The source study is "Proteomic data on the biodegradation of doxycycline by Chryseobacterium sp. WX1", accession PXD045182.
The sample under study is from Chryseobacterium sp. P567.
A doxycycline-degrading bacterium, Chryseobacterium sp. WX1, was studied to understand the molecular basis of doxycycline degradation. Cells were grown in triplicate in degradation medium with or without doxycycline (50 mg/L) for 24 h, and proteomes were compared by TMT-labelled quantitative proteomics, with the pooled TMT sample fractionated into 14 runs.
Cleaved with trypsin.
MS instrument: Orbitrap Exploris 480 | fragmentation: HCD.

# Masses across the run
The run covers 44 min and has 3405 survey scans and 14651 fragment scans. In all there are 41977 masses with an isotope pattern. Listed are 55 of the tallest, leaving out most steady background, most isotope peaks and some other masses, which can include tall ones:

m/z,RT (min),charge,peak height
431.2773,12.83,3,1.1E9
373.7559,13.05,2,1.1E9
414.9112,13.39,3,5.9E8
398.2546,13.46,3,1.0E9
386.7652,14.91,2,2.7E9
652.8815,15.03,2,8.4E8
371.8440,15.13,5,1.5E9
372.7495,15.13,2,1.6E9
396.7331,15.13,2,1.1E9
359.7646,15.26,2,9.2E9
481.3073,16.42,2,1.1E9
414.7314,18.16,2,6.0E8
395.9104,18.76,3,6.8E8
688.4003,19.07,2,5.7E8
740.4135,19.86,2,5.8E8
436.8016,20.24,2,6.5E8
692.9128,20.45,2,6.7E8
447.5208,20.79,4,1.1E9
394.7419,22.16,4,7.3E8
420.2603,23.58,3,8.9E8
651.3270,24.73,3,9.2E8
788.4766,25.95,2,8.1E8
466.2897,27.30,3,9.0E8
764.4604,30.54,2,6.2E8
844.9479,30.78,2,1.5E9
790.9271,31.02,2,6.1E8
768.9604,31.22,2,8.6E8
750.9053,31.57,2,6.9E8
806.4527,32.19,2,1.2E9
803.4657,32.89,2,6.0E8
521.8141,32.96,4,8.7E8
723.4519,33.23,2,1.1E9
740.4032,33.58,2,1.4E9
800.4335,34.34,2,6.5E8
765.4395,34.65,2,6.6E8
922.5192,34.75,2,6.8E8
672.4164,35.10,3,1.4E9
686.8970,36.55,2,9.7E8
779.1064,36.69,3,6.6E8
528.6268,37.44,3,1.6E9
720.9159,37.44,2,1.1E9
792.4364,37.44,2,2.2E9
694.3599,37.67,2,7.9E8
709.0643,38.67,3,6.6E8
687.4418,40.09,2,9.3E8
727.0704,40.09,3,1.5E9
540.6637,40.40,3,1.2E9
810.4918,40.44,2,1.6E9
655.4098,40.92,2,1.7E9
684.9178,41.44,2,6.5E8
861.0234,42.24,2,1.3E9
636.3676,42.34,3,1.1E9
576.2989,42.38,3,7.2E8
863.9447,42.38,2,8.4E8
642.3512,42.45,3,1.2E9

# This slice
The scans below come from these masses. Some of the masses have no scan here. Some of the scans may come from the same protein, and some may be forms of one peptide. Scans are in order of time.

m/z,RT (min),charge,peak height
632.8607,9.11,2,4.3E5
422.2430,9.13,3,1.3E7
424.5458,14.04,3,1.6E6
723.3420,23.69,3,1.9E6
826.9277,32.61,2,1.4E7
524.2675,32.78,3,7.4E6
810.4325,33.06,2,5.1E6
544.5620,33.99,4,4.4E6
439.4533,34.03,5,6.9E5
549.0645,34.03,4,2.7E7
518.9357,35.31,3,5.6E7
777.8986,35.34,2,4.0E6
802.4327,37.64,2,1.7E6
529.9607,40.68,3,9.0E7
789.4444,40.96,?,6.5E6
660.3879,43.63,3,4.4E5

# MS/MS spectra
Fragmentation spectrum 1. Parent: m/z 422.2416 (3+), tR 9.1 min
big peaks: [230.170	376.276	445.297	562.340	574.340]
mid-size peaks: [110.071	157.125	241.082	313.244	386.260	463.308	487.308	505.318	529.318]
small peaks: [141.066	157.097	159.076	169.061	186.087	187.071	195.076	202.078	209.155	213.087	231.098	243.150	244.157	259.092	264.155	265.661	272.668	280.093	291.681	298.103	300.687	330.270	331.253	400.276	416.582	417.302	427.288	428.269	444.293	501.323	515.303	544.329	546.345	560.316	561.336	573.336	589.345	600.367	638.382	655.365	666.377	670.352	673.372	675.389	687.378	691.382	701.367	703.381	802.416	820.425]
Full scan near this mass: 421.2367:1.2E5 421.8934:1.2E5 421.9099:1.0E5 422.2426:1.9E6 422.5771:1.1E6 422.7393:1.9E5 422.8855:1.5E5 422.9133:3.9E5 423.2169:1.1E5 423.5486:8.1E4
Best match: SK[TMT6plex]EEGEK[TMT6plex]
P(correct): 99%
Ion assignments: {"445.297": "b2", "562.340": "y3", "376.276": "y1", "230.170": "intact tag", "574.340": "b3", "505.318": "y2", "487.308": "y2-H2O", "241.082": "internal EE-H2O", "691.382": "y4", "546.345": "a3", "673.372": "y4-H2O", "244.157": "y2-H2O(2+)", "187.071": "internal EG", "417.302": "a2", "169.061": "internal EG-H2O", "159.076": "internal EG-CO", "544.329": "y3-H2O", "231.098": "internal EE-CO", "259.092": "internal EE", "703.381": "b4", "427.288": "b2-H2O", "272.668": "y3-H2O(2+)", "428.269": "b2-NH3", "675.389": "a4", "802.416": "y5-H2O", "820.425": "y5", "589.345": "y6(2+)"}

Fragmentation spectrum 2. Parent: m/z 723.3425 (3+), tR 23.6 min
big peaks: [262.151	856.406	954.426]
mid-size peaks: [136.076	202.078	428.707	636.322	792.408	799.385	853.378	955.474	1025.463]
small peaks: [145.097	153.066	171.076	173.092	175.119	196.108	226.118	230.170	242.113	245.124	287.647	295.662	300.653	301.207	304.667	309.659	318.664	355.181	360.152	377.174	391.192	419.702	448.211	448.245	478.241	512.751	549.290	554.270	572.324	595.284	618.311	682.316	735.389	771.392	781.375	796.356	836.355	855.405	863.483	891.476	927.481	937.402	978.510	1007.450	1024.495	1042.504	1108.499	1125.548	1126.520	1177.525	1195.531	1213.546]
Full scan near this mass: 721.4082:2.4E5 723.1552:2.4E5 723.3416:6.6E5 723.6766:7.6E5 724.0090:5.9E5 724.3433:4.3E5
Best match: [TMT6plex]-AM[Oxidation]TSYGVSTATGSSFADNR
P(correct): 99%
Ion assignments: {"856.406": "b6", "954.426": "y9", "853.378": "y8", "136.076": "Y immonium", "636.322": "b4", "792.408": "b6-CH4SO", "799.385": "b5", "955.474": "b7", "1025.463": "y10", "796.356": "y7", "1213.546": "y12", "891.476": "b7-CH4SO", "618.311": "b4-H2O", "175.119": "y1", "1126.520": "y11", "549.290": "b3", "1007.450": "y10-H2O", "1024.495": "b8-H2O", "230.170": "intact tag", "173.092": "internal TA", "937.402": "y9-NH3", "572.324": "b4-CH4SO", "927.481": "a7", "145.097": "internal TA-CO", "771.392": "a5", "1108.499": "y11-H2O", "1042.504": "b8", "735.389": "b5-CH4SO", "1195.531": "y12-H2O", "836.355": "y8-NH3", "448.245": "b2", "978.510": "b8-CH4SO", "301.207": "b1", "781.375": "b5-H2O", "1125.548": "b9-H2O"}

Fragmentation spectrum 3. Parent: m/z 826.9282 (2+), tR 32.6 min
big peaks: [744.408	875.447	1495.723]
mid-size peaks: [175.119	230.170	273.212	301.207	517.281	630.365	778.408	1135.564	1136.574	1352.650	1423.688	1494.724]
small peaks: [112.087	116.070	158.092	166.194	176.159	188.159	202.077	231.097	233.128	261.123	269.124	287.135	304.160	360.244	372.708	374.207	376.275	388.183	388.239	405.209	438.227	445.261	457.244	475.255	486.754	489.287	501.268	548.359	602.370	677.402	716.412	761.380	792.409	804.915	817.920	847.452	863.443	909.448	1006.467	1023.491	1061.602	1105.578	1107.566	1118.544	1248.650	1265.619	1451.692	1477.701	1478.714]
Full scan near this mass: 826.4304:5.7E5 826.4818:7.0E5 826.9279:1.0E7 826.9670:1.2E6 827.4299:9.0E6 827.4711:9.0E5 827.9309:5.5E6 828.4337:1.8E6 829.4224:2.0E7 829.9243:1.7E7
Best match: [TMT6plex]-ASELNMPYITER
P(correct): 99%
Ion assignments: {"744.408": "b5", "875.447": "b6", "230.170": "intact tag", "175.119": "y1", "517.281": "b3", "1352.650": "y11", "1136.574": "y9", "301.207": "b1", "1135.564": "b8", "778.408": "y6", "630.365": "b4", "273.212": "a1", "1023.491": "y8", "817.920": "parent-H2O(2+)", "388.239": "b2", "261.123": "internal PY", "909.448": "y7", "847.452": "a6", "233.128": "internal PY-CO", "489.287": "a3", "1265.619": "y10", "388.183": "y3-NH3", "761.380": "y6-NH3", "1248.650": "b9", "405.209": "y3", "374.207": "internal PYI", "1107.566": "a8", "716.412": "a5", "158.092": "y1-NH3", "231.097": "internal TE", "287.135": "y2-NH3", "304.160": "y2", "1006.467": "y8-NH3", "360.244": "a2", "112.087": "R-NH3 immonium", "602.370": "a4", "475.255": "internal PYIT", "501.268": "y4-NH3", "1118.544": "b8-NH3"}

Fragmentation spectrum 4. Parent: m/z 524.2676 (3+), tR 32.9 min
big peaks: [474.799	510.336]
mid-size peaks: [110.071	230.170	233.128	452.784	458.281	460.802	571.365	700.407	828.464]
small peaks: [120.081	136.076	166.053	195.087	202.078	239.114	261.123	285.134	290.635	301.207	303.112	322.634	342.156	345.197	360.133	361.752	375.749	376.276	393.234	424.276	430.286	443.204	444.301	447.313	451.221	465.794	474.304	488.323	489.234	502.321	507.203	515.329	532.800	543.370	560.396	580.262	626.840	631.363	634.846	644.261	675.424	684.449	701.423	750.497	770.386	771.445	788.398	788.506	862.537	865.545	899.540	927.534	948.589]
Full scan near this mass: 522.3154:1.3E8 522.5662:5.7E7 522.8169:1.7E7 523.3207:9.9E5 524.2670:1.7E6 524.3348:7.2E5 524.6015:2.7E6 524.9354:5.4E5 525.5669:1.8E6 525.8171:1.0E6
Best match: [TMT6plex]-DLLEAGVHFGHM[Oxidation]
P(correct): 99%
Ion assignments: {"110.071": "H immonium", "571.365": "b3", "700.407": "b4", "828.464": "b6", "458.281": "b2", "230.170": "intact tag", "927.534": "b7", "120.081": "F immonium", "166.053": "y1", "345.197": "b1", "771.445": "b5", "580.262": "y5-CH4SO", "290.635": "y5-CH4SO(2+)", "443.204": "y4-CH4SO", "322.634": "y5(2+)", "532.800": "b8(2+)", "342.156": "internal HFG", "507.203": "y4", "644.261": "y5", "303.112": "y2", "239.114": "y2-CH4SO", "430.286": "a2", "634.846": "b10(2+)", "360.133": "y3", "899.540": "a7", "543.370": "a3"}

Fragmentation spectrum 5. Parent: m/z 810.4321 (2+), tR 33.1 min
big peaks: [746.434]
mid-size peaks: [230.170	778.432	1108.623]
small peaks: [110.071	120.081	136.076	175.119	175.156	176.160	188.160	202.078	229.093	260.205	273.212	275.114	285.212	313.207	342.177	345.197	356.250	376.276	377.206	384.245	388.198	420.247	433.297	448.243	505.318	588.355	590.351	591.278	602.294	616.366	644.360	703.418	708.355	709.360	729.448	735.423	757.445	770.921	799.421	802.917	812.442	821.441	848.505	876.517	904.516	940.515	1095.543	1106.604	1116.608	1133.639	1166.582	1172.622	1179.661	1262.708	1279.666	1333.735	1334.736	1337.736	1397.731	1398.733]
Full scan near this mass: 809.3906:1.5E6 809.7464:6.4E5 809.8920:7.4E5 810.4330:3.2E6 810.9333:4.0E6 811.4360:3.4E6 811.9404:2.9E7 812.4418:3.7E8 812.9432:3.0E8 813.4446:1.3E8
Best match: [TMT6plex]-M[Oxidation]APYIFM[Oxidation]EK[TMT6plex]
P(correct): 90%
Ion assignments: {"778.432": "parent-CH4SO(2+)", "230.170": "intact tag", "1108.623": "y7-CH4SO", "376.276": "y1", "735.423": "y4-CH4SO", "384.245": "b2-CH4SO", "377.206": "b1", "1179.661": "y8-CH4SO", "448.243": "b2", "588.355": "y3-CH4SO", "757.445": "b5-CH4SO", "644.360": "b4-CH4SO", "136.076": "Y immonium", "1172.622": "y7", "505.318": "y2", "848.505": "y5-CH4SO", "420.247": "a2", "799.421": "y4", "904.516": "b6-CH4SO", "120.081": "F immonium", "708.355": "b4", "821.441": "b5"}

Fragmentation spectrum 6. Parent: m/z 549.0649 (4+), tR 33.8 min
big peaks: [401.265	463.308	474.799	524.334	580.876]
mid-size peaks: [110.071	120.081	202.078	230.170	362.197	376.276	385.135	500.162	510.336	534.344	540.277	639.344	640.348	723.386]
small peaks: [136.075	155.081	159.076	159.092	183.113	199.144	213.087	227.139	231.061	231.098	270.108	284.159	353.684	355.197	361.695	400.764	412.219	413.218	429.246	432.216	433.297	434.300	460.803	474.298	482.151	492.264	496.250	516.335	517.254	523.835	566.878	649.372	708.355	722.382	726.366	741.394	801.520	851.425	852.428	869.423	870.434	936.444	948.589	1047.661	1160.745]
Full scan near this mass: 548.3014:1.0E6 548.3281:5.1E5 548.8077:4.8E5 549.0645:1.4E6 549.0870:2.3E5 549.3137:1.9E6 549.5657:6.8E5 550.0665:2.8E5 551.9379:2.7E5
Best match: [TMT6plex]-K[TMT6plex]VDFVIPGN[Deamidated]DDASK[TMT6plex]
P(correct): 95%
Ion assignments: {"524.334": "b5(2+)", "463.308": "y2", "401.265": "b3(2+)", "580.876": "b6(2+)", "474.799": "b4(2+)", "376.276": "y1", "534.344": "y3", "500.162": "internal PGN[Deamidated]DD", "385.135": "internal PGN[Deamidated]D", "230.170": "intact tag", "120.081": "F immonium", "1047.661": "b5", "649.372": "y4", "270.108": "internal PGN[Deamidated]", "155.081": "internal PG", "1160.745": "b6", "159.076": "internal AS", "517.254": "y8(2+)", "948.589": "b4", "936.444": "y7", "231.061": "internal N[Deamidated]D", "801.520": "b3", "516.335": "y3-H2O"}

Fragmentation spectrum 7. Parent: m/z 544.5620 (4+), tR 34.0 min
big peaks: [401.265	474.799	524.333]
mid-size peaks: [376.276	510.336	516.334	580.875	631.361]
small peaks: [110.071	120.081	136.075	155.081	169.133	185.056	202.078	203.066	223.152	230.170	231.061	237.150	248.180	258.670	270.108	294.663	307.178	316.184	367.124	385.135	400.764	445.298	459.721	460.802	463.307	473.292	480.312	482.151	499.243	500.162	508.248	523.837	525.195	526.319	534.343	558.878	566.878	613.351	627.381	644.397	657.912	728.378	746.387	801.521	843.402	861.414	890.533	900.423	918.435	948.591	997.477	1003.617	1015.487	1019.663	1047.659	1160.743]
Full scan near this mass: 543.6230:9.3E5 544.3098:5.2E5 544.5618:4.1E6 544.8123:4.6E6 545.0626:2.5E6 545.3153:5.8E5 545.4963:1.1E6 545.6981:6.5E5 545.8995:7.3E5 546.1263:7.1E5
Compared with scan 6, the neutral mass is about 18.01 Da lighter. Recurring here: scan 6's b4(2+), b5, b5(2+), b6, b6(2+), y1, y2 and y3. Moved by the same mass, divided by the ion's charge: that scan's y7 to 918.435, y8(2+) to 508.248.
Best match: [TMT6plex]-K[TMT6plex]VDFVIPGN[Ammonia-loss]DDASK[TMT6plex]
P(correct): 75%
Ion assignments: {"524.333": "b5(2+)", "401.265": "b3(2+)", "474.799": "b4(2+)", "580.875": "b6(2+)", "516.334": "y3-H2O", "376.276": "y1", "631.361": "y4-H2O", "918.435": "y7", "230.170": "intact tag", "463.307": "y2", "508.248": "y8(2+)", "155.081": "internal PG", "746.387": "y5-H2O", "1047.659": "b5", "120.081": "F immonium", "861.414": "y6", "948.591": "b4", "482.151": "internal PGN[Ammonia-loss]DD", "1015.487": "y8", "900.423": "y7-H2O", "801.521": "b3", "316.184": "y4-H2O(2+)", "499.243": "y8-H2O(2+)", "1160.743": "b6", "445.298": "y2-H2O", "1019.663": "a5", "997.477": "y8-H2O", "231.061": "internal DD", "258.670": "y3-H2O(2+)", "843.402": "y6-H2O", "203.066": "internal DD-CO", "657.912": "b8(2+)", "534.343": "y3", "223.152": "y2-H2O(2+)", "459.721": "y7(2+)", "367.124": "internal PGN[Ammonia-loss]D"}

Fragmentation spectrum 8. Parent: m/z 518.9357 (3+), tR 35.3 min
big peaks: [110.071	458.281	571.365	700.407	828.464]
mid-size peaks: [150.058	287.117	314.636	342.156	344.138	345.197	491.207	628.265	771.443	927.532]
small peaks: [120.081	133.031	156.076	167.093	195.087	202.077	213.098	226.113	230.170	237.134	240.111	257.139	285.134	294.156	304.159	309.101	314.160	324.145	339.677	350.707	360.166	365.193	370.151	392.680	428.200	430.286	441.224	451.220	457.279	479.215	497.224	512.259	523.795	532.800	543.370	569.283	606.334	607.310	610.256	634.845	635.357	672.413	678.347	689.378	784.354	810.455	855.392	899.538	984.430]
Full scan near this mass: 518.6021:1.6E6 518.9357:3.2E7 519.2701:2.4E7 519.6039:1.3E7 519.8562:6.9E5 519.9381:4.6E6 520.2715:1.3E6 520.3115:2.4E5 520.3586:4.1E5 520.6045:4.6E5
Compared with scan 4, the neutral mass is about 16.00 Da lighter. The peaks in common include scan 4's b2, b3, b4, b5, b6, b7, b8(2+) and b10(2+). Moved by the same mass: scan 4's y1 to 150.058, y2 to 287.117, y3 to 344.138, y4 to 491.207, y5 to 628.265.
Best match: [TMT6plex]-DLLEAGVHFGHM
P(correct): 99%
Ion assignments: {"110.071": "H immonium", "458.281": "b2", "700.407": "b4", "571.365": "b3", "828.464": "b6", "345.197": "b1", "927.532": "b7", "314.636": "y5(2+)", "628.265": "y5", "491.207": "y4", "287.117": "y2", "150.058": "y1", "342.156": "internal HFG", "344.138": "y3", "771.443": "b5", "532.800": "b8(2+)", "430.286": "a2", "285.134": "internal HF", "195.087": "internal GH", "634.845": "b10(2+)", "479.215": "internal HFGH", "672.413": "a4", "784.354": "y7", "855.392": "y8", "543.370": "a3", "899.538": "a7", "294.156": "internal GVH", "257.139": "internal HF-CO", "167.093": "internal GH-CO", "365.193": "internal AGVH", "428.200": "y8(2+)", "523.795": "b8-H2O(2+)", "984.430": "y9", "230.170": "intact tag", "237.134": "internal VH", "120.081": "F immonium", "441.224": "internal GVHF", "392.680": "y7(2+)", "810.455": "b6-H2O", "606.334": "b9(2+)"}

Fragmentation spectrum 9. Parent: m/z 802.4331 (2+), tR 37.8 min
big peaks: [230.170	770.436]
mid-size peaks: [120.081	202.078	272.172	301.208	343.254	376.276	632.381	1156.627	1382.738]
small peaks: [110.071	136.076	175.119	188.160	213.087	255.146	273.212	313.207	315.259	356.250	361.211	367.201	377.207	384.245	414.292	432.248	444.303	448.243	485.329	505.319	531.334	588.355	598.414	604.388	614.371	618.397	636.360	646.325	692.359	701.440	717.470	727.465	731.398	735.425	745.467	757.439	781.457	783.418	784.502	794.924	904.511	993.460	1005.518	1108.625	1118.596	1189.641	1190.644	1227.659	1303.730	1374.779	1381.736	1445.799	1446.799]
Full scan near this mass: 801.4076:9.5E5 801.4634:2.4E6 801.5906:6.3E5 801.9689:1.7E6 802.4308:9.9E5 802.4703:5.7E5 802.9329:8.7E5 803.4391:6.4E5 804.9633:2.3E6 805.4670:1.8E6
Compared with scan 5, this peptide measures about 16.00 Da lighter. Recurring here: scan 5's b1, b2, y1 and y2. Moved by the same mass: that scan's y7 to 1156.627.
Best match: [TMT6plex]-M[Oxidation]APYIFMEK[TMT6plex]
P(correct): 90%
Ion assignments: {"770.436": "parent-CH4SO(2+)", "230.170": "intact tag", "376.276": "y1", "120.081": "F immonium", "1156.627": "y7", "384.245": "b2-CH4SO", "136.076": "Y immonium", "505.319": "y2", "377.207": "b1", "636.360": "y3", "1227.659": "y8", "904.511": "b6-CH4SO", "448.243": "b2"}

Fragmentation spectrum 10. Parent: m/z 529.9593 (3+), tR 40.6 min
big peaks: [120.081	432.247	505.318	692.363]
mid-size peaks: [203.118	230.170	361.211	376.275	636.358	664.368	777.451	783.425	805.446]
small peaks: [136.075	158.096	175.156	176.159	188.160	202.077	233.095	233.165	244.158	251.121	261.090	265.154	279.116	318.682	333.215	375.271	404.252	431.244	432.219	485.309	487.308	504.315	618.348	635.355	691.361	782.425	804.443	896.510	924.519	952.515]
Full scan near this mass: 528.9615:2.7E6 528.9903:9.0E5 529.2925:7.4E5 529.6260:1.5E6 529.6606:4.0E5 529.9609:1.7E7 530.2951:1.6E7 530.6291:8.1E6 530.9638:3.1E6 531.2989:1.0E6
Compared with scan 9, the neutral mass is about 16.00 Da lighter. Shared peaks include that scan's y1, y2 and y3. Moved by the same mass: scan 9's b1 to 361.211, b2 to 432.247.
Best match: [TMT6plex]-MAPYIFMEK[TMT6plex]
P(correct): 99%
Ion assignments: {"692.363": "b4", "120.081": "F immonium", "505.318": "y2", "432.247": "b2", "636.358": "y3", "805.446": "b5", "376.275": "y1", "783.425": "y4", "664.368": "a4", "777.451": "a5", "230.170": "intact tag", "361.211": "b1", "251.121": "internal FM-CO", "487.308": "y2-H2O", "952.515": "b6", "404.252": "a2", "333.215": "a1", "233.095": "internal ME-CO", "924.519": "a6", "136.075": "Y immonium", "279.116": "internal FM", "896.510": "y5", "244.158": "y2-H2O(2+)", "618.348": "y3-H2O", "318.682": "y3(2+)", "261.090": "internal ME"}

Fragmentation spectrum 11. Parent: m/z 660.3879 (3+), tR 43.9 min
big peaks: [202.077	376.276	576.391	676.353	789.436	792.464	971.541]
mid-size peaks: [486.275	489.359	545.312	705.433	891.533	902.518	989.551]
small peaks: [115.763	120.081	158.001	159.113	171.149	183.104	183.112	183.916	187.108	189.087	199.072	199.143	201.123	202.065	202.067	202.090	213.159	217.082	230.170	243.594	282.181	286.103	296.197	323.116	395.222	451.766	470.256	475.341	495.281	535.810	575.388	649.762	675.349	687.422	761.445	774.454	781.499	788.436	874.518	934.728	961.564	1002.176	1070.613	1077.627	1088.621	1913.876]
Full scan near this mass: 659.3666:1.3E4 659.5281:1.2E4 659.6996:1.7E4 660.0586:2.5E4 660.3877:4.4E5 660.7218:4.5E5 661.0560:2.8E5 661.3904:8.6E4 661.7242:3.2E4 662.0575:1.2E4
Best match: [TMT6plex]-SIDMILSVVSESIK[TMT6plex]
P(correct): 99%
Ion assignments: {"676.353": "b4", "789.436": "b5", "376.276": "y1", "971.541": "b7-H2O", "792.464": "y5", "576.391": "y3", "545.312": "b3", "489.359": "y2", "891.533": "y6", "902.518": "b6", "705.433": "y4", "989.551": "b7", "230.170": "intact tag", "183.112": "internal LS-H2O", "1070.613": "b8-H2O", "761.445": "a5", "187.108": "internal SV", "774.454": "y5-H2O", "159.113": "internal SV-CO", "217.082": "internal SE", "687.422": "y4-H2O", "1088.621": "b8", "1077.627": "y8", "189.087": "internal SE-CO", "201.123": "internal LS", "199.143": "internal VV", "171.149": "internal VV-CO", "199.072": "internal SE-H2O"}

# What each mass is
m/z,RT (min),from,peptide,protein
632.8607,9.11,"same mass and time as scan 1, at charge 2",SK[TMT6plex]EEGEK[TMT6plex],rpsB
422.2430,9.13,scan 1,SK[TMT6plex]EEGEK[TMT6plex],rpsB
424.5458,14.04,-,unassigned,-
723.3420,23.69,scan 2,[TMT6plex]-AM[Oxidation]TSYGVSTATGSSFADNR,Peptidase M23 (A0A411DSK9)
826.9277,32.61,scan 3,[TMT6plex]-ASELNMPYITER,rpsB
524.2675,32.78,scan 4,[TMT6plex]-DLLEAGVHFGHM[Oxidation],rpsB
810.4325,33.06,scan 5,[TMT6plex]-M[Oxidation]APYIFM[Oxidation]EK[TMT6plex],rpsB
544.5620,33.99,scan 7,[TMT6plex]-K[TMT6plex]VDFVIPGN[Ammonia-loss]DDASK[TMT6plex] (uncertain),"rpsB, if the peptide is right"
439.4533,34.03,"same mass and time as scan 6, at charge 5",[TMT6plex]-K[TMT6plex]VDFVIPGN[Deamidated]DDASK[TMT6plex],rpsB
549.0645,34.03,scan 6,[TMT6plex]-K[TMT6plex]VDFVIPGN[Deamidated]DDASK[TMT6plex],rpsB
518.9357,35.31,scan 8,[TMT6plex]-DLLEAGVHFGHM,rpsB
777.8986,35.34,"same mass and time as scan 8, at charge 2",[TMT6plex]-DLLEAGVHFGHM,rpsB
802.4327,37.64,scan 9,[TMT6plex]-M[Oxidation]APYIFMEK[TMT6plex],rpsB
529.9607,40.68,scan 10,[TMT6plex]-MAPYIFMEK[TMT6plex],rpsB
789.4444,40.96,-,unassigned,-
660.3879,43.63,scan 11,[TMT6plex]-SIDMILSVVSESIK[TMT6plex],rpsB

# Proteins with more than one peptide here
- Scans 1, 3, 4, 5, 6, 8, 9, 10 and 11: 6 peptides of Small ribosomal subunit protein uS2 (rpsB, A0A411DHX8, Chryseobacterium indologenes). These scans cover residues 8-19, 27-35, 84-95, 195-222 and 235-241 of its 253 residues. Scan 7 may belong here too.